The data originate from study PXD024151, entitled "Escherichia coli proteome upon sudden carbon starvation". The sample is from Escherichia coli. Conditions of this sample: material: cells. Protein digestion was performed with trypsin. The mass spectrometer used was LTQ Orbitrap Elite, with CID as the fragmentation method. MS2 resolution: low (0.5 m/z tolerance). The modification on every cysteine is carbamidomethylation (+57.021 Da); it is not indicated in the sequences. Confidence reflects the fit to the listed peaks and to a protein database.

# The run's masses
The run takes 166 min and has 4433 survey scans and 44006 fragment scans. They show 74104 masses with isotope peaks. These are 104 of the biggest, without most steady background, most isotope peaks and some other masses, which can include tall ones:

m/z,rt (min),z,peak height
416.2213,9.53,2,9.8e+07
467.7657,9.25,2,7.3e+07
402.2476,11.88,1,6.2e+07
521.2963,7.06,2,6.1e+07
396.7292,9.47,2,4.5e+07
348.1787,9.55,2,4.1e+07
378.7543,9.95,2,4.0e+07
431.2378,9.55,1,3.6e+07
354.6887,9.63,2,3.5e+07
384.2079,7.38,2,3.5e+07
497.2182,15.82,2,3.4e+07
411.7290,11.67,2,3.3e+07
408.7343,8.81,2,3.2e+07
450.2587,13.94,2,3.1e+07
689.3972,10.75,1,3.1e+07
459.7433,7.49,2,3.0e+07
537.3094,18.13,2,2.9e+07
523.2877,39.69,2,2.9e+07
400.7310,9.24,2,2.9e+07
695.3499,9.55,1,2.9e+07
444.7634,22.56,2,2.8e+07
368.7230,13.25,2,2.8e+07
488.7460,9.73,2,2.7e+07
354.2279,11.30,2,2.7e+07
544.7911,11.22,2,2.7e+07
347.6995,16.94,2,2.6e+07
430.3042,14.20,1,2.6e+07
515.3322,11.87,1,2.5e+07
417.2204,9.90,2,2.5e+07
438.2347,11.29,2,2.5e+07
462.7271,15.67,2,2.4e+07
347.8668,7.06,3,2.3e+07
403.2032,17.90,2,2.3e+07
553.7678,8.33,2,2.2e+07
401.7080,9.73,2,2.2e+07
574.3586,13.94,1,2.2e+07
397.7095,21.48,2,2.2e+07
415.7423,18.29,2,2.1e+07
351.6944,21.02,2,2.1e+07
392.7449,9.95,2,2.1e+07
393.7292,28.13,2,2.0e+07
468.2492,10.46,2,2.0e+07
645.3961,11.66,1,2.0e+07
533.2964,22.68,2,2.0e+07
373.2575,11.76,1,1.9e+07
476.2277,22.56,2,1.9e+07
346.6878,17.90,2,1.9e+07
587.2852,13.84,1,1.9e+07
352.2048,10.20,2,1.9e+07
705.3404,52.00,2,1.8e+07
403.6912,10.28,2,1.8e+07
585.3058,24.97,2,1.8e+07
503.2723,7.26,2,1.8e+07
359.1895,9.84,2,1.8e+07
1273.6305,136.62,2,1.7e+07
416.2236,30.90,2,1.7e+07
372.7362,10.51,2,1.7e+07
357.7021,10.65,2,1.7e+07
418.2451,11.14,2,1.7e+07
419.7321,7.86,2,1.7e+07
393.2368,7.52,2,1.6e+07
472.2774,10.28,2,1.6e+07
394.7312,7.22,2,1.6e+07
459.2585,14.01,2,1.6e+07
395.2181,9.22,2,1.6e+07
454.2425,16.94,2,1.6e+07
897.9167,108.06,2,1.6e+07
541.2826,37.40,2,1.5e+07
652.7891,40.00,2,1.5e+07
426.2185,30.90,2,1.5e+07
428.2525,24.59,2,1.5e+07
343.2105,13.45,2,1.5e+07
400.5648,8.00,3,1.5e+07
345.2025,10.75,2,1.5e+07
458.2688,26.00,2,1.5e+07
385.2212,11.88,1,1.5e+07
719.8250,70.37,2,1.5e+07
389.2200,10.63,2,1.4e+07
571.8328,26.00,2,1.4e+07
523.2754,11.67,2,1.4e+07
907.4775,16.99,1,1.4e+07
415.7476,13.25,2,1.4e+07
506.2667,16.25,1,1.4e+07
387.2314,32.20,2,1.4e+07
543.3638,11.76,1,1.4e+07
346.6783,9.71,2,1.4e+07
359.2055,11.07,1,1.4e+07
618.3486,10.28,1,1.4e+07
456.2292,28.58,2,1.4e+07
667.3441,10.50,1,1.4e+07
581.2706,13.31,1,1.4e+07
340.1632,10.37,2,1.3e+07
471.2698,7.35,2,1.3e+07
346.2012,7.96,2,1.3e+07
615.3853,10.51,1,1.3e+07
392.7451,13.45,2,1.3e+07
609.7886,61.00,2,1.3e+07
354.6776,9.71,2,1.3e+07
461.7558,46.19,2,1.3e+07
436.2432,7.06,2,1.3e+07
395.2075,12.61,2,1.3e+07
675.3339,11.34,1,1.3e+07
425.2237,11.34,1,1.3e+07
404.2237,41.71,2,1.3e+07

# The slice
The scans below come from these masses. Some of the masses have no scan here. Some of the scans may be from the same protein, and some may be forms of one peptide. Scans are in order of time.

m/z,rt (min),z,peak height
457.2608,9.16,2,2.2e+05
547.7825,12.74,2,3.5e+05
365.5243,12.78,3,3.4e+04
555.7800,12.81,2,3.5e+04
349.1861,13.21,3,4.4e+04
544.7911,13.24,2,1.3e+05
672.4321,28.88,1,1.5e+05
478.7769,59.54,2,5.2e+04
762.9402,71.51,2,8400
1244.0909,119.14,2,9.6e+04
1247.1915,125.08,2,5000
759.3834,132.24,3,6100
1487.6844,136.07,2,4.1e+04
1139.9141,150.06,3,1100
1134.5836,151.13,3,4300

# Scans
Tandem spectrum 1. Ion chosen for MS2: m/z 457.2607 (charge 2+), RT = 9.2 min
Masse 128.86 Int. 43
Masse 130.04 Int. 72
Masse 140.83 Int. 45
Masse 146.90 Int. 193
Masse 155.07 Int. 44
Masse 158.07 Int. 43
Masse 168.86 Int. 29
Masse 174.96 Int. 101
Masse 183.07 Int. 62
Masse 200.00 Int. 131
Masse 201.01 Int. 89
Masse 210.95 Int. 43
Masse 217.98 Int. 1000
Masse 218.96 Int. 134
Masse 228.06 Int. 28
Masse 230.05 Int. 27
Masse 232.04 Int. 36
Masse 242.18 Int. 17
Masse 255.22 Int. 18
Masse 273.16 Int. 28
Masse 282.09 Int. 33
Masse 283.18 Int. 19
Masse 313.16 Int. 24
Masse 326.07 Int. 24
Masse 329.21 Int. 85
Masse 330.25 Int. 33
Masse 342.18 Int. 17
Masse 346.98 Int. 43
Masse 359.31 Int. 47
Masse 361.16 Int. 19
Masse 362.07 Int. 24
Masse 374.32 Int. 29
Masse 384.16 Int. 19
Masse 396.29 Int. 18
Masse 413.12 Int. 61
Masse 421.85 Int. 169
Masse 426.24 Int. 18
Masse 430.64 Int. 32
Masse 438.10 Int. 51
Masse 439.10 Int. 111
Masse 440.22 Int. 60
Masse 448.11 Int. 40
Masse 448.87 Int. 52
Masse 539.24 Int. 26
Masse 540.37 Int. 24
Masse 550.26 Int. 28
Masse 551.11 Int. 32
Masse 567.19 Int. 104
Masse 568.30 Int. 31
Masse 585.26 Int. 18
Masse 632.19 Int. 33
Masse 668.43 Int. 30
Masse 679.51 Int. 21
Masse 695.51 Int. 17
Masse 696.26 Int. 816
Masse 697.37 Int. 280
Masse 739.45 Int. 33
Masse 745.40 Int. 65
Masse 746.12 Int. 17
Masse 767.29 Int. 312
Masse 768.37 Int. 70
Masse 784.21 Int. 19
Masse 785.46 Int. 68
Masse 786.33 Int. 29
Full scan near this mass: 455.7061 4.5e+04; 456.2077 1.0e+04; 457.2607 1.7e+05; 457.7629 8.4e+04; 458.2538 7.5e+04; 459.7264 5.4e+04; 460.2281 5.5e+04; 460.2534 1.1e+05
Fragment annotation:
- y1, 146.90
- y2, 217.98
- y3, 346.98
- y5, 632.19
- y6, 745.40
- y7^2, 421.85
- b2, 168.86
- b3, 282.09
- b4, 438.10
- b5, 567.19
- b6, 696.26
- b7, 767.29
- y1-NH3, 130.04
- y2-H2O, 200.00
- y3-H2O, 329.21
- b5-NH3, 550.26
- b5 13C, 568.30
- b6 13C, 697.37
- b7 13C, 768.37
Interpretation: APLREEAK (confidence 99%)

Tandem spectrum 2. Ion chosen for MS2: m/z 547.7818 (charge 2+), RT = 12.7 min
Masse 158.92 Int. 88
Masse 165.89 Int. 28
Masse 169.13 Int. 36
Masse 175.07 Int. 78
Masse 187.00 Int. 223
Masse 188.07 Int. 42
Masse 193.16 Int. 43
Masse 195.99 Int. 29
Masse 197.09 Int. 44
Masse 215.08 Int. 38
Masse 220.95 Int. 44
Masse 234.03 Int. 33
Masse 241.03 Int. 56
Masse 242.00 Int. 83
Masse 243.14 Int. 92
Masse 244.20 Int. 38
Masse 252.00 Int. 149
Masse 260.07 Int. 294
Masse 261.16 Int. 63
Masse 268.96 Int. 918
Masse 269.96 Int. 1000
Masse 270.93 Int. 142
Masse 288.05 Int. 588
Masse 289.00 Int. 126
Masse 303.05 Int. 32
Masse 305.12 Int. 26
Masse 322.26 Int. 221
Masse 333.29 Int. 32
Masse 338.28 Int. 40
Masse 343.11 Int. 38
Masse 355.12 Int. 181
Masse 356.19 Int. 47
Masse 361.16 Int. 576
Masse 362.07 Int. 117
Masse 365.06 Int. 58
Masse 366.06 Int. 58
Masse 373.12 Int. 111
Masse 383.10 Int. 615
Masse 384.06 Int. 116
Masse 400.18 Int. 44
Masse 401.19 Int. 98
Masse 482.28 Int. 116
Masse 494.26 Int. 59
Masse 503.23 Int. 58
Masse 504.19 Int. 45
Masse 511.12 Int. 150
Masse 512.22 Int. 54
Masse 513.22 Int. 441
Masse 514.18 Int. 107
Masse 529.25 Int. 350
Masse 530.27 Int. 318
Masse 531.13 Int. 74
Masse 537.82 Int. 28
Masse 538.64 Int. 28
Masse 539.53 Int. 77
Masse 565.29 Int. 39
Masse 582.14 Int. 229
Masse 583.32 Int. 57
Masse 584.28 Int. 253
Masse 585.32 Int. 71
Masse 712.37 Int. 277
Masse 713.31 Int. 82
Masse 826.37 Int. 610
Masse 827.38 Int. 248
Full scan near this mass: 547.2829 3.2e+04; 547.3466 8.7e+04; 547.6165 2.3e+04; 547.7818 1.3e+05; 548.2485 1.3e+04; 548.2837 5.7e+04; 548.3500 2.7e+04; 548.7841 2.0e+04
Fragment annotation:
- y1, 175.07
- y2, 303.05
- y4, 513.22
- y5, 584.28
- y6, 712.37
- y7, 826.37
- y8^2, 482.28
- b2, 268.96
- b3, 383.10
- b4, 511.12
- b5, 582.14
- b2-NH3, 252.00
- b3-H2O, 365.06
- a2, 241.03
- a3, 355.12
- b3 13C, 384.06
- b4 13C, 512.22
- y4 13C, 514.18
- b5 13C, 583.32
- y5 13C, 585.32
- y6 13C, 713.31
- y7 13C, 827.38
Interpretation: MHNQAPIQR (confidence 99%)

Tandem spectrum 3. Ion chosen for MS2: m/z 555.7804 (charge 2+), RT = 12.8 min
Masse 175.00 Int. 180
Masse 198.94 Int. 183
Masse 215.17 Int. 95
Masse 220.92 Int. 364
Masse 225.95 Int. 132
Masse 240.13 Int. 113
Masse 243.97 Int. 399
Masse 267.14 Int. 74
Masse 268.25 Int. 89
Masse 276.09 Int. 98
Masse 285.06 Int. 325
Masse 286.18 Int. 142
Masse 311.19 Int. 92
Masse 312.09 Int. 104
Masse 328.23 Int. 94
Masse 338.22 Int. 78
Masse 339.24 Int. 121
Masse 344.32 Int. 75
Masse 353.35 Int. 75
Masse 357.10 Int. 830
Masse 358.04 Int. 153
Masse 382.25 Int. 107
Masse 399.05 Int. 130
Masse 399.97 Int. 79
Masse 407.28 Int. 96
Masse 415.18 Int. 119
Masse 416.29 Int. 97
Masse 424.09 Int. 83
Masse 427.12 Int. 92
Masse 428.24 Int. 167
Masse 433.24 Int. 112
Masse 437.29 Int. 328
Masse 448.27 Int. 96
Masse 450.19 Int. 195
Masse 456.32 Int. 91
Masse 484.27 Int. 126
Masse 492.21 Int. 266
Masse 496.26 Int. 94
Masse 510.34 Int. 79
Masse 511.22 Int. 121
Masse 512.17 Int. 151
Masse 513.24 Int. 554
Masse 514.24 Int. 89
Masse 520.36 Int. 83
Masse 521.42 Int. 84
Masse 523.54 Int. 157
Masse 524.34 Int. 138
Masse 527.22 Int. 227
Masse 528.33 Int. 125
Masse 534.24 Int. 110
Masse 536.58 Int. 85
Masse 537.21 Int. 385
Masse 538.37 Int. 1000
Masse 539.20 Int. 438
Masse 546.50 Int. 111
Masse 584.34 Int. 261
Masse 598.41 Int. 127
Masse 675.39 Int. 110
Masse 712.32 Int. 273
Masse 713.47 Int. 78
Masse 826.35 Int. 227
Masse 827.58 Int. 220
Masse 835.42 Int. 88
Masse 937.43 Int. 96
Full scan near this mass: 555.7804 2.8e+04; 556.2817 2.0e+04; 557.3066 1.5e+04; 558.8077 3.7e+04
Against scan 2, the neutral mass is about 16.00 Da heavier. Recurring here: scan 2's y1, y4, y5, y6 and y7. Shifted by that mass: scan 2's b2 to 285.06, b3 to 399.05, b4 to 527.22.
Fragment annotation:
- y1, 175.00
- y4, 513.24
- y5, 584.34
- y6, 712.32
- y6^2, 357.10
- y7, 826.35
- b2, 285.06
- b3, 399.05
- b4, 527.22
- y4-NH3, 496.26
- b2-H2O, 267.14
- y4 13C, 514.24
- y6 13C, 713.47
Interpretation: M(ox)HNQAPIQR (confidence 99%)

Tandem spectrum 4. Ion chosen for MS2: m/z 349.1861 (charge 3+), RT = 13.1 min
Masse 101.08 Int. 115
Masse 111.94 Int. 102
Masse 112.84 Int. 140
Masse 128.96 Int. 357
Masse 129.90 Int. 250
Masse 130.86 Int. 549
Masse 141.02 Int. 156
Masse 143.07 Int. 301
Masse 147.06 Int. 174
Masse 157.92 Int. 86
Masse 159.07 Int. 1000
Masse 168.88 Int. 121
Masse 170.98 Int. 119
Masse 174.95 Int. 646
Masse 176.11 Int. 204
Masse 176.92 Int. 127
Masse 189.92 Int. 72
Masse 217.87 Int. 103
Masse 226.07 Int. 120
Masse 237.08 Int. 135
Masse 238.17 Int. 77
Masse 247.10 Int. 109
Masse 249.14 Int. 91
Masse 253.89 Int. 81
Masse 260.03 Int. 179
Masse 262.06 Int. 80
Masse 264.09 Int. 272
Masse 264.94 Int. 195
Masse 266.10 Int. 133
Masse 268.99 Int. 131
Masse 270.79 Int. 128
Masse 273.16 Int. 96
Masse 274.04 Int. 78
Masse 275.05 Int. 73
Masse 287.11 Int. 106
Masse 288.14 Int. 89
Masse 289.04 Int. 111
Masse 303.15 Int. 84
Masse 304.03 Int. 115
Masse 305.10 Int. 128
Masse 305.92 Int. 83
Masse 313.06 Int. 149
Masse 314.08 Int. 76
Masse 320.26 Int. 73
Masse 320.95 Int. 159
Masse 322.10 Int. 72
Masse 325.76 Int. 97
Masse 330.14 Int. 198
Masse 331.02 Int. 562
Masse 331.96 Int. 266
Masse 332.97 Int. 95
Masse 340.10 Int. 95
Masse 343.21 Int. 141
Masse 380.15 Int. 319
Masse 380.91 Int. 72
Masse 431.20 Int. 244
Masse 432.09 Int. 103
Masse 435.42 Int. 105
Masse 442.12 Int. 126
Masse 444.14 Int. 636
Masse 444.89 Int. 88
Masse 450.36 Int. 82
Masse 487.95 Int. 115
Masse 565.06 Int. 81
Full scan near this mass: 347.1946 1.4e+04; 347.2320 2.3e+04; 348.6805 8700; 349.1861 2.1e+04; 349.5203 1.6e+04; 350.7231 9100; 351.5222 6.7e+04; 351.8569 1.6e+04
Fragment annotation:
- y1, 174.95
- y2, 331.02
- y6^2, 380.15
- y7^2, 444.14
- y8^2, 487.95
- b2, 159.07
- b3, 287.11
- b3-H2O, 268.99
- a2, 130.86
Interpretation: ASQLDEARR (confidence 99%)

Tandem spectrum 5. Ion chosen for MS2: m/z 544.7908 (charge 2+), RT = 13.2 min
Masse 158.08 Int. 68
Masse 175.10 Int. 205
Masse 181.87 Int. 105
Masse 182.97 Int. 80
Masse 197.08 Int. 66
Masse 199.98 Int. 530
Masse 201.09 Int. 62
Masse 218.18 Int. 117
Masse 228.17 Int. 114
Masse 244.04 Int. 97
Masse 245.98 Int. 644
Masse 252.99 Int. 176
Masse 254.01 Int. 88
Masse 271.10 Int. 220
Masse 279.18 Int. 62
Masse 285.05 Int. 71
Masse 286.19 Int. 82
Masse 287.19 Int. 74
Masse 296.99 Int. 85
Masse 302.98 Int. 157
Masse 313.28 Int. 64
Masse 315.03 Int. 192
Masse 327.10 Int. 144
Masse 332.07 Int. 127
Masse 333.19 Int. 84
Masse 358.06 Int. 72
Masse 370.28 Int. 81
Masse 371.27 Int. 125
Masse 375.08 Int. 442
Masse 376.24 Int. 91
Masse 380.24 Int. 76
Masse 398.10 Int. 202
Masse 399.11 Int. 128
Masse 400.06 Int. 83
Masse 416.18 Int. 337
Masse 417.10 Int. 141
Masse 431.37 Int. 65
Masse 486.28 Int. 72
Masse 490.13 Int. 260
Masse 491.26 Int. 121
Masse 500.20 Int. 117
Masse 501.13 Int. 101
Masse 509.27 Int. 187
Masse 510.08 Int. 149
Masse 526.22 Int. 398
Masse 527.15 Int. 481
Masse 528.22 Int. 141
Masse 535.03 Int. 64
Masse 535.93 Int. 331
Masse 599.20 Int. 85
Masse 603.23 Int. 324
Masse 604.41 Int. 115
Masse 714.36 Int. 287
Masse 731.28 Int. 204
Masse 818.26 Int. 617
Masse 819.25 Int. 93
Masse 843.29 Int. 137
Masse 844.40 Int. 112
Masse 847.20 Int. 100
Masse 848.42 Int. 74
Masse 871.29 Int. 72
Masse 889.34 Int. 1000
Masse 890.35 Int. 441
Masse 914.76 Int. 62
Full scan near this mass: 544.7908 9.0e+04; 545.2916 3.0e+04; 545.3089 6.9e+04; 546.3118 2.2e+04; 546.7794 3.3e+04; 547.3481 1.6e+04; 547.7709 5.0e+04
Fragment annotation:
- y1, 175.10
- y2, 245.98
- y3, 375.08
- y4, 490.13
- y5, 603.23
- y6, 731.28
- y7, 818.26
- y8, 889.34
- y9^2, 509.27
- b2, 199.98
- b3, 271.10
- b5, 486.28
- b6, 599.20
- b7, 714.36
- b8, 843.29
- y1-NH3, 158.08
- y8-H2O, 871.29
- b3-H2O, 252.99
- parent-H2O^2, 535.93
- y3 13C, 376.24
- y5 13C, 604.41
- y7 13C, 819.25
- y8 13C, 890.35
Interpretation: AKASQLDEAR (confidence 99%)

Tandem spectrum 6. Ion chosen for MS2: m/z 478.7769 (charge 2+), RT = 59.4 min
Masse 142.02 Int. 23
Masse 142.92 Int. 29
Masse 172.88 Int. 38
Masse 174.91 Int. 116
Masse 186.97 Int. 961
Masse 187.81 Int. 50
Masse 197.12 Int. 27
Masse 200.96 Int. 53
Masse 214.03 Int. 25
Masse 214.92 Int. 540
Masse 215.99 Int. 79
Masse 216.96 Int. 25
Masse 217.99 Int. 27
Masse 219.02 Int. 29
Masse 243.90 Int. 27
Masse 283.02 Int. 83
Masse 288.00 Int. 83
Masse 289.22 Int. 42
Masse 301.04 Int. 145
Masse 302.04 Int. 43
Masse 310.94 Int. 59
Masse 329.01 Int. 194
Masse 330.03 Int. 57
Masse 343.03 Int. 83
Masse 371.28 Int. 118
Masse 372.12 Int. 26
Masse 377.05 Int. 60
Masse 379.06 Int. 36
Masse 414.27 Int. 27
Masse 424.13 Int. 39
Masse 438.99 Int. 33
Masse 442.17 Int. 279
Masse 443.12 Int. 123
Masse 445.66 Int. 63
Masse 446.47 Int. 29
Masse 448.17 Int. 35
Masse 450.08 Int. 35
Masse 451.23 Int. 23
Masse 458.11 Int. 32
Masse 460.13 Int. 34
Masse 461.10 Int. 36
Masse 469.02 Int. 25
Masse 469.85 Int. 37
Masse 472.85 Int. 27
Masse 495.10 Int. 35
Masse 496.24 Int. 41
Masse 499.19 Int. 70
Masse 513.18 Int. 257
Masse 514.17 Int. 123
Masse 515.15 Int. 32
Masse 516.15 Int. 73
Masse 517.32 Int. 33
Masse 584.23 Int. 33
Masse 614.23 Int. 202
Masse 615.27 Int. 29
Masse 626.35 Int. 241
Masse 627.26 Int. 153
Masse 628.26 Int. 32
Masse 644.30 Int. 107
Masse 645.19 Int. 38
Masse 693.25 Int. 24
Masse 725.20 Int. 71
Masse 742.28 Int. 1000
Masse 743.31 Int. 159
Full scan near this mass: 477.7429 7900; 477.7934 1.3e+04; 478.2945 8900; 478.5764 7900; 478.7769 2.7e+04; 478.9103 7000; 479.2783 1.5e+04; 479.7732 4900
Fragment annotation:
- y2, 217.99
- y5, 499.19
- y6, 614.23
- y7, 742.28
- b2, 214.92
- b3, 343.03
- b4, 458.11
- a2, 186.97
- y6 13C, 615.27
- y7 13C, 743.31
Interpretation: TIQDPLAAK (confidence 99%)

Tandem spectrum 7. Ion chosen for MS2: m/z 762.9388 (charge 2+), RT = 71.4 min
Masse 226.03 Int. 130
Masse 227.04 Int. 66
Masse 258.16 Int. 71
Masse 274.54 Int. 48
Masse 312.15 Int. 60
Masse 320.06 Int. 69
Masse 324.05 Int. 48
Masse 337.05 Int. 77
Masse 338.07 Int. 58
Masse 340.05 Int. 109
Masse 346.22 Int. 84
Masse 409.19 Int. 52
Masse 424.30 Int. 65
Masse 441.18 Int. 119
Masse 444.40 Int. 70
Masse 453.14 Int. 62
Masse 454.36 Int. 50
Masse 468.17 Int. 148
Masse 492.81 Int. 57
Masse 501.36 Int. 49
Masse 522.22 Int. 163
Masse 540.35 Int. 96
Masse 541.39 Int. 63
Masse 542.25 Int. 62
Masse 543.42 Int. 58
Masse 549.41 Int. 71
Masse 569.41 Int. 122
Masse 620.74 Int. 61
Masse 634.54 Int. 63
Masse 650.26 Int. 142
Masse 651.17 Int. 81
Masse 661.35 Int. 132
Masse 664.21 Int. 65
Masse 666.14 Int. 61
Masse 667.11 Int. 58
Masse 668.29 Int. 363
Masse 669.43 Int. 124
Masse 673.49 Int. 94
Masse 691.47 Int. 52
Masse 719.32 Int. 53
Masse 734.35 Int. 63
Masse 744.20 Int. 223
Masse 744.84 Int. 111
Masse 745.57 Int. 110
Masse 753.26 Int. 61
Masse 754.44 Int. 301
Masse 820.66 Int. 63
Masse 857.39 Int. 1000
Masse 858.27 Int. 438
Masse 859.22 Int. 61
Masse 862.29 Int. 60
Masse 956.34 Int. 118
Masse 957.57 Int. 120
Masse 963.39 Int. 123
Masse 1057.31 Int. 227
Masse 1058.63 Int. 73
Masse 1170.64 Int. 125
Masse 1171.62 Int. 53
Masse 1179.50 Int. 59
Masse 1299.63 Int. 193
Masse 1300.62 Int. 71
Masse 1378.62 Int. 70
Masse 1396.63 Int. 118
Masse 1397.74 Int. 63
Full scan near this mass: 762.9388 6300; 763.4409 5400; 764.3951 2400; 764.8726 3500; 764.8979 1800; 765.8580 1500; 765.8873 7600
Fragment annotation:
- y3, 346.22
- y6, 661.35
- y8, 857.39
- y9, 956.34
- y10, 1057.31
- y11, 1170.64
- y12, 1299.63
- y13, 1396.63
- b2, 226.03
- b4, 468.17
- b5, 569.41
- b6, 668.29
- b9, 963.39
- b11, 1179.50
- y2-NH3, 258.16
- b3-H2O, 337.05
- b6-H2O or y12^2, 650.26
- b6 13C, 669.43
- y8 13C, 858.27
- y11 13C, 1171.62
- y12 13C, 1300.62
- y13 13C, 1397.74
Interpretation: KPEITVPVVTDAQK (confidence 99%)

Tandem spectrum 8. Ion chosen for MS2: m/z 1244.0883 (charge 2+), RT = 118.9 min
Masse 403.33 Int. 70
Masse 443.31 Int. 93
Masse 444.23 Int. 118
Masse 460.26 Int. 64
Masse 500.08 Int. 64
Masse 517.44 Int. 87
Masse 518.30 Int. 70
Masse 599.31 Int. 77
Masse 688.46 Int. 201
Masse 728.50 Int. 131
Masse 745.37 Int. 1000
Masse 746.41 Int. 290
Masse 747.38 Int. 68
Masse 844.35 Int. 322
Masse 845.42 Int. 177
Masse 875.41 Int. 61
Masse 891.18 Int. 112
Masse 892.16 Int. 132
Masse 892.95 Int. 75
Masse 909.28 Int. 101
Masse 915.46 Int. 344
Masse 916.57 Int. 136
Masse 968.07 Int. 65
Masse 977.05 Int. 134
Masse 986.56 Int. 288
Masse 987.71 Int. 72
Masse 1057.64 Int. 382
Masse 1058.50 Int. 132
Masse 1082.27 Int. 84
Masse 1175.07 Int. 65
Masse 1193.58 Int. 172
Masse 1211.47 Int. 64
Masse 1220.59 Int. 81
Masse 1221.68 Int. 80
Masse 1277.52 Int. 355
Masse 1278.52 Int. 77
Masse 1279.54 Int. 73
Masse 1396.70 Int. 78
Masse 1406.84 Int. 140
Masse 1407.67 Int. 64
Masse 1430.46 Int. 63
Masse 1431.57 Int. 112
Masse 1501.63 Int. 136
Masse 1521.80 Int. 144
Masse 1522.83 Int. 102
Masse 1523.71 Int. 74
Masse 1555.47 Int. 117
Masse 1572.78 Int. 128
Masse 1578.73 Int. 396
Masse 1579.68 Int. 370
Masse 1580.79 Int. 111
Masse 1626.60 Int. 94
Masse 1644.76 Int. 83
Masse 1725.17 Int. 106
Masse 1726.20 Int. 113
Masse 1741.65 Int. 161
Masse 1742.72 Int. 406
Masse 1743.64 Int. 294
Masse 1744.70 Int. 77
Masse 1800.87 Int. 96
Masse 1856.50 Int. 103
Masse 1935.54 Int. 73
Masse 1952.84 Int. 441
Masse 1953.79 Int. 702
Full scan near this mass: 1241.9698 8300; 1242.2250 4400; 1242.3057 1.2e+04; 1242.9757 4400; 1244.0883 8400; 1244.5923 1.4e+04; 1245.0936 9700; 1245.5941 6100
Fragment annotation:
- y6, 688.46
- y7, 745.37
- y8, 844.35
- y9, 915.46
- y10, 986.56
- y11, 1057.64
- y12, 1220.59
- y13, 1277.52
- y14, 1406.84
- y15, 1521.80
- y16, 1578.73
- y17, 1741.65
- y19, 1952.84
- y19^2, 977.05
- b8, 909.28
- b13, 1430.46
- b14, 1501.63
- b15, 1572.78
- b17, 1742.72
- y3-H2O, 443.31
- y3-NH3, 444.23
- y19-H2O^2, 968.07
- b4-H2O, 403.33
- b8-H2O, 891.18
- b11-NH3, 1193.58
- b15-NH3, 1555.47
- b16-NH3, 1626.60
- b7-H2O or y7-NH3, 728.50
- y8 13C, 845.42
- y9 13C, 916.57
- y10 13C, 987.71
- y11 13C, 1058.50
- y13 13C, 1278.52
- y14 13C, 1407.67
- y15 13C, 1522.83
- y16 13C, 1579.68
- b17 13C, 1743.64
Interpretation: GVYTNPNYGDEGYAAAVGGGLQWK (confidence 99%)

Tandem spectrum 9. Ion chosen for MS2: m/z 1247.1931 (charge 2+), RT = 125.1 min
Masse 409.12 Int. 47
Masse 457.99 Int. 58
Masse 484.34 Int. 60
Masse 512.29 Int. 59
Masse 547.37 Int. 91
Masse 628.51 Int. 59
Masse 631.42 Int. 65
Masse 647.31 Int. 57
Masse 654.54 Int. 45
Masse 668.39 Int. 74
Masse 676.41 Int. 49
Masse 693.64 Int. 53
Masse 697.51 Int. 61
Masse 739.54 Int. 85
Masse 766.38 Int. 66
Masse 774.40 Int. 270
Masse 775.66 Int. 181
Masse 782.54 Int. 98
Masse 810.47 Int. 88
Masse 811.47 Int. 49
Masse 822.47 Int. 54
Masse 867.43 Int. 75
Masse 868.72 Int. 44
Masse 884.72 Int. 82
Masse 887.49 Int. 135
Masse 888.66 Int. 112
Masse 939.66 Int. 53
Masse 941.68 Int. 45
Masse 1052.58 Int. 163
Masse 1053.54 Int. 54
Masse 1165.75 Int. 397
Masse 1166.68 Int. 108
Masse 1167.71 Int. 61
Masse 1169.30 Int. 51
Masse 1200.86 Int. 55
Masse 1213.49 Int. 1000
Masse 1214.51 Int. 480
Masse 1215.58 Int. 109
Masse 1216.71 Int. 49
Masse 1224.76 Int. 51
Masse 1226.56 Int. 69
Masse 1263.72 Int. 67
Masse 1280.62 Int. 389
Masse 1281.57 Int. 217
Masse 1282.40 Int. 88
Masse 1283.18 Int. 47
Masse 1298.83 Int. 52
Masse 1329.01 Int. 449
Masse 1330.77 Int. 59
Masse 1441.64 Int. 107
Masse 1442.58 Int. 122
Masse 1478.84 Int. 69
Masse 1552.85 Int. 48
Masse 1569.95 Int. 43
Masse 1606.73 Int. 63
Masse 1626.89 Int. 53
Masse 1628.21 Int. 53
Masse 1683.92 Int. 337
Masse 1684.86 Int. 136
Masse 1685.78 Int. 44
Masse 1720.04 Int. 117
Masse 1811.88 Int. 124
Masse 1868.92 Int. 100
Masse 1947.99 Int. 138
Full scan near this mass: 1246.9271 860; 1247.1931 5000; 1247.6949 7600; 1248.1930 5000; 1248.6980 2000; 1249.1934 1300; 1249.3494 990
Fragment annotation:
- y5, 547.37
- y7, 774.40
- y8, 887.49
- y11, 1213.49
- y12, 1329.01
- y13, 1441.64
- y14, 1569.95
- y15, 1626.89
- y16, 1683.92
- y18, 1811.88
- y19, 1868.92
- b8, 739.54
- b9, 810.47
- b10, 867.43
- b12, 1052.58
- b13, 1165.75
- b14, 1280.62
- b16, 1478.84
- b17, 1606.73
- b18, 1720.04
- y14-NH3, 1552.85
- b14-NH3, 1263.72
- a7, 654.54
- a9, 782.54
- b9 13C, 811.47
- b12 13C, 1053.54
- b13 13C, 1166.68
- y11 13C, 1214.51
- b14 13C, 1281.57
- y16 13C, 1684.86
Interpretation: IPLVTTGGAGGQIDPTQIQVTDLAK (confidence 99%)

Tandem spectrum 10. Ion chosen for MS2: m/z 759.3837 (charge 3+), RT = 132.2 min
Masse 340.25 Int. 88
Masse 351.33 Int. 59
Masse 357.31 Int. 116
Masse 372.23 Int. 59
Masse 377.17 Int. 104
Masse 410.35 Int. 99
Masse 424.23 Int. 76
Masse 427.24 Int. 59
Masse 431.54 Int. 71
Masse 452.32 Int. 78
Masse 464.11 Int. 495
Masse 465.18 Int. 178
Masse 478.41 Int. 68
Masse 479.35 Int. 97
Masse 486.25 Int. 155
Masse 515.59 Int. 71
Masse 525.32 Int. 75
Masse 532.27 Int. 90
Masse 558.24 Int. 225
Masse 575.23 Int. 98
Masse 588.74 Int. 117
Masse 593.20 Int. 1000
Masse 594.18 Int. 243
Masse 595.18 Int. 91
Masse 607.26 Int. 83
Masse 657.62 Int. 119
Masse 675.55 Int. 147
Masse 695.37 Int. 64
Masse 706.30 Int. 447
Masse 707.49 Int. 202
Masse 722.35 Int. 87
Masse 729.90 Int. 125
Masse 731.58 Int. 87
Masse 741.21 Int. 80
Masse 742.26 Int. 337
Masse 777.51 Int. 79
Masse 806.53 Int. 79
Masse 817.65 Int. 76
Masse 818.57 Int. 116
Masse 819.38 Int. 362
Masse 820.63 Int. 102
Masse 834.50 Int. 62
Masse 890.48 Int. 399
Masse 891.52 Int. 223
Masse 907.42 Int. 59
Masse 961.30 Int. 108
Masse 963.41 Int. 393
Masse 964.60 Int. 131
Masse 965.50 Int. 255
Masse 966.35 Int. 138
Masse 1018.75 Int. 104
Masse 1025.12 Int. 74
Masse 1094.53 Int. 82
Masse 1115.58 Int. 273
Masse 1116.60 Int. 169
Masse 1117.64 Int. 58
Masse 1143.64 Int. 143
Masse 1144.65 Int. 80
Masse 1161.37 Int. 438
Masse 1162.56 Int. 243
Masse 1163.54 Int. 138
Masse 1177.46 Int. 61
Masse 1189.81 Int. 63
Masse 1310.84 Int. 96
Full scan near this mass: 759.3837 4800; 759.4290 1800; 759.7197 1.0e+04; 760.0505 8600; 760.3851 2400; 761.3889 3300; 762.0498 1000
Fragment annotation:
- y3, 377.17
- y4, 464.11
- y5, 593.20
- y6, 706.30
- y7, 819.38
- y7^2, 410.35
- y8, 890.48
- y10, 1115.58
- y10^2, 558.24
- y12^2, 657.62
- y13^2, 722.35
- b4, 486.25
- b8, 963.41
- b10, 1161.37
- b16^2, 907.42
- y5-H2O, 575.23
- y4 13C, 465.18
- y5 13C, 594.18
- y6 13C, 707.49
- y8 13C, 891.52
- b8 13C, 964.60
- y10 13C, 1116.60
- b10 13C, 1162.56
Interpretation: DLQEKYGEPTPQALLESAMR (confidence 99%)

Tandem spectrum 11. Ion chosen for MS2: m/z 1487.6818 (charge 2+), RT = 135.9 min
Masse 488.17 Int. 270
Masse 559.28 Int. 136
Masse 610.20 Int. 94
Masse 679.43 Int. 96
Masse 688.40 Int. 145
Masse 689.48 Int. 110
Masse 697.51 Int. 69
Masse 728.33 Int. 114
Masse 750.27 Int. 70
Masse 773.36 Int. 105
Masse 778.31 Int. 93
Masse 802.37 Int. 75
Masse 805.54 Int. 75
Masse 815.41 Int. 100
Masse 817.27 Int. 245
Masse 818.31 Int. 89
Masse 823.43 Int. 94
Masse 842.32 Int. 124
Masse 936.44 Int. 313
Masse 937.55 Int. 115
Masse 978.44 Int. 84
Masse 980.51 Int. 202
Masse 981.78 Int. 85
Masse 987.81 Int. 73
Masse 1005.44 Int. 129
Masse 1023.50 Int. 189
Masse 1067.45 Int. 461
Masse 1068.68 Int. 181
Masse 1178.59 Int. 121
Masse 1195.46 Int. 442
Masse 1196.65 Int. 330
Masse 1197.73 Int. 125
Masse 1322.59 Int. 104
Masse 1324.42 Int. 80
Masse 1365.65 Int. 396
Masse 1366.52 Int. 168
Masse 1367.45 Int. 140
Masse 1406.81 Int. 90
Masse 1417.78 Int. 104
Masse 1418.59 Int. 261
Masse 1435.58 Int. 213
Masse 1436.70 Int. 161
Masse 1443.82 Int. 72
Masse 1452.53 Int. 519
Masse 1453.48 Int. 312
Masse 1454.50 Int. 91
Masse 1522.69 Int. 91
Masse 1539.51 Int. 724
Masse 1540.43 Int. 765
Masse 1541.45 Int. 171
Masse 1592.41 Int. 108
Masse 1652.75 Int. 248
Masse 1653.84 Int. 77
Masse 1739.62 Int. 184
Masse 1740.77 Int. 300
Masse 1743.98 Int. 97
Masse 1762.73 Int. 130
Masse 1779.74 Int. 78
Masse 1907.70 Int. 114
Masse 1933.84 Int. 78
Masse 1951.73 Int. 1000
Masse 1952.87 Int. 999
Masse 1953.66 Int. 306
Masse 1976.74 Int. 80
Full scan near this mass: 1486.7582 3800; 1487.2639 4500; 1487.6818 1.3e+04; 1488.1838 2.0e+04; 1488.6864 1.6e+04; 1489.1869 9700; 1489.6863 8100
Fragment annotation:
- y5, 488.17
- y6, 559.28
- y7, 688.40
- y8, 817.27
- y9, 980.51
- y10, 1067.45
- y11, 1195.46
- y13, 1365.65
- y14, 1452.53
- y15, 1539.51
- y16, 1652.75
- y17, 1739.62
- y19, 1951.73
- b5, 610.20
- b6, 773.36
- b7, 936.44
- b8, 1023.50
- b11, 1322.59
- b12, 1435.58
- b13, 1522.69
- b16, 1779.74
- b17, 1907.70
- y11-NH3, 1178.59
- y19-H2O, 1933.84
- b8-H2O, 1005.44
- b18-H2O, 1976.74
- y8 13C, 818.31
- b7 13C, 937.55
- y11 13C, 1196.65
- y13 13C, 1366.52
- b12 13C, 1436.70
- y14 13C, 1453.48
- y16 13C, 1653.84
- y19 13C, 1952.87
Interpretation: LFGEYYYSPDSLSSGIQSYEEANAGAR (confidence 99%)

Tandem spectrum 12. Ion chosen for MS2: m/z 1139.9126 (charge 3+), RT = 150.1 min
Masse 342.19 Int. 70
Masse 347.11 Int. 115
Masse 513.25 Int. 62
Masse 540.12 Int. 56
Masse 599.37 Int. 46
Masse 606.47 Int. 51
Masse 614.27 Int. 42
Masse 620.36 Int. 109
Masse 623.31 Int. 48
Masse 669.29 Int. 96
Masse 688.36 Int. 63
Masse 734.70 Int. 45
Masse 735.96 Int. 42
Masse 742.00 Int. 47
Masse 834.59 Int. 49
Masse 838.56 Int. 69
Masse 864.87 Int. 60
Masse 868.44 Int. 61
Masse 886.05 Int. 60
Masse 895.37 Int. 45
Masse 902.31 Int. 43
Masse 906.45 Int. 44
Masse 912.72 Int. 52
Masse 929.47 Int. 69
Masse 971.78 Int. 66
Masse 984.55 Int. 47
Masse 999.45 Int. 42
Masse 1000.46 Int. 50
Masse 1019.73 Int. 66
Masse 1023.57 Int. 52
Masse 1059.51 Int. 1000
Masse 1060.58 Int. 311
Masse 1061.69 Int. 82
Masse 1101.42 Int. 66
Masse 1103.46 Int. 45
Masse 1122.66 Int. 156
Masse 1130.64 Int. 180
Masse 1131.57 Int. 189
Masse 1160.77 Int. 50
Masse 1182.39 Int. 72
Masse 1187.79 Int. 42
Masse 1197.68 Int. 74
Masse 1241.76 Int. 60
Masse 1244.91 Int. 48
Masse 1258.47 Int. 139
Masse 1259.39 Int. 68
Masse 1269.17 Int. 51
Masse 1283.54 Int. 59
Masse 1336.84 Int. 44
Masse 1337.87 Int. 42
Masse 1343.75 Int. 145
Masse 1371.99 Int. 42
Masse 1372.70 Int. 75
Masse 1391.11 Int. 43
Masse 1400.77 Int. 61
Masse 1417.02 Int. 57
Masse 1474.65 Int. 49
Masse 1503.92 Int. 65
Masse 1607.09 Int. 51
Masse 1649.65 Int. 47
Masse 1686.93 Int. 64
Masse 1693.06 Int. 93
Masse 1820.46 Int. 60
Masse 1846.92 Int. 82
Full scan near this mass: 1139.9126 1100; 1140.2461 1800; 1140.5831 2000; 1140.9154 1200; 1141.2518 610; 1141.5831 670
Fragment annotation:
- y6, 620.36
- y8, 834.59
- y10, 1059.51
- y11, 1130.64
- b3, 347.11
- b6, 688.36
- b8, 906.45
- b13, 1474.65
- b15, 1686.93
- y12 or b11-NH3, 1258.47
- y10 13C, 1060.58
Interpretation: AM(ox)KPDEFAQIQQAVITQMLQAPQTLGEEASK (confidence 80%); alternatively AMKPDEFAQIQQAVITQM(ox)LQAPQTLGEEASK (confidence 10%)
These differ only in where the modification sits.

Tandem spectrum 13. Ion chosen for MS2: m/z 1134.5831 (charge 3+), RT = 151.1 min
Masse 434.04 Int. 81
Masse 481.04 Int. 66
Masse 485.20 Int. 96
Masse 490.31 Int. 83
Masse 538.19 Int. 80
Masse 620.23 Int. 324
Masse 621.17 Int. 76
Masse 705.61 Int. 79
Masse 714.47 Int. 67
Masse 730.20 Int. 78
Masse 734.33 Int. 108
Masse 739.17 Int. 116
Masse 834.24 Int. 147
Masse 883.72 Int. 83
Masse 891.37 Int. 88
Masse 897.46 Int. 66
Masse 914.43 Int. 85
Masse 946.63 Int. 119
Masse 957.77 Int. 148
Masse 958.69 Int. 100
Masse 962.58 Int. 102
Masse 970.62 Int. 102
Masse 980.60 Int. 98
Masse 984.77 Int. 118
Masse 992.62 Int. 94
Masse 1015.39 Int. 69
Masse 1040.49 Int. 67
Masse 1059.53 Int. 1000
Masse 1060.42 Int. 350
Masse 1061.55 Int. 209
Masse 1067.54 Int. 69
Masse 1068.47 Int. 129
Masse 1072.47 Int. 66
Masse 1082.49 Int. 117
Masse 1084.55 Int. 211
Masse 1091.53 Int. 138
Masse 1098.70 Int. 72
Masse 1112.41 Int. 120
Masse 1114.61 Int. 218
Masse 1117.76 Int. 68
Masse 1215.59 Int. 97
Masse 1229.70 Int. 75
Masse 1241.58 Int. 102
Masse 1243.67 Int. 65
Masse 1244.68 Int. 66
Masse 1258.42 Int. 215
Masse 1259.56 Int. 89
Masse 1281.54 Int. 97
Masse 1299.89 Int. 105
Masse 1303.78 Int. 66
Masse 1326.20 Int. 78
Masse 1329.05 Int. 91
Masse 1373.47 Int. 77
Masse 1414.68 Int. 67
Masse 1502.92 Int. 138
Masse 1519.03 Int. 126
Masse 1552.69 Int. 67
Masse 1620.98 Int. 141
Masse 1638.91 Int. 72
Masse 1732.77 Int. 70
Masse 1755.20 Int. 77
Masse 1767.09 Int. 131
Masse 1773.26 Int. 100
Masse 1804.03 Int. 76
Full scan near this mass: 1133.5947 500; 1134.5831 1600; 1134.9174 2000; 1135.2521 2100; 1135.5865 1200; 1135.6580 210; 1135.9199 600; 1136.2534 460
Fragment annotation:
- y4, 434.04
- y6, 620.23
- y8, 834.24
- y9, 962.58
- y10, 1059.53
- y12, 1258.42
- y14, 1502.92
- y29^3, 1067.54
- y11-H2O, 1112.41
- b10-NH3, 1114.61
- b24-H2O^2, 1326.20
- b11-H2O or y12-NH3, 1241.58
- y6 13C, 621.17
- y10 13C, 1060.42
Interpretation: AMKPDEFAQIQQAVITQMLQAPQTLGEEASK (confidence 90%)

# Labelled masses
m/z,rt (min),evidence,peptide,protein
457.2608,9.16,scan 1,APLREEAK,pth
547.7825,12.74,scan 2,MHNQAPIQR,ispG
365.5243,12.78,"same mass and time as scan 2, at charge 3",MHNQAPIQR,ispG
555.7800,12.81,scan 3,M(ox)HNQAPIQR,ispG
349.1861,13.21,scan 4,ASQLDEARR,ispG
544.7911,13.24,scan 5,AKASQLDEAR,ispG
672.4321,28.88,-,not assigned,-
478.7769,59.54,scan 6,TIQDPLAAK,tcdA
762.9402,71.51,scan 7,KPEITVPVVTDAQK,ptrA
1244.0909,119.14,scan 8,GVYTNPNYGDEGYAAAVGGGLQWK,yfaZ
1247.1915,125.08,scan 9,IPLVTTGGAGGQIDPTQIQVTDLAK,tcdA
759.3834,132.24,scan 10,DLQEKYGEPTPQALLESAMR,ispG
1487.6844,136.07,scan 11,LFGEYYYSPDSLSSGIQSYEEANAGAR,yfaZ
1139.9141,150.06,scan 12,AM(ox)KPDEFAQIQQAVITQMLQAPQTLGEEASK (site uncertain),ptrA
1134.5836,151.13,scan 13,AMKPDEFAQIQQAVITQMLQAPQTLGEEASK,ptrA

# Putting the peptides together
- Scans 2, 3, 4, 5 and 10: 4 peptides of 4-hydroxy-3-methylbut-2-en-1-yl diphosphate synthase (flavodoxin) (ispG, P62622). These scans cover residues 1-9, 144-163 and 354-364 of its 372 residues.
- Scans 6 and 9: 2 peptides of tRNA threonylcarbamoyladenosine dehydratase (tcdA, Q46927). These scans cover residues 147-180 of its 268 residues.
- Scans 7, 12 and 13: 2 peptides of Protease 3 (ptrA, P05458). These scans cover residues 262-275 and 845-875 of its 962 residues.
- Scans 8 and 11: 2 peptides of Outer membrane protein YfaZ (yfaZ, P76471). These scans cover residues 83-106 and 113-139 of its 180 residues.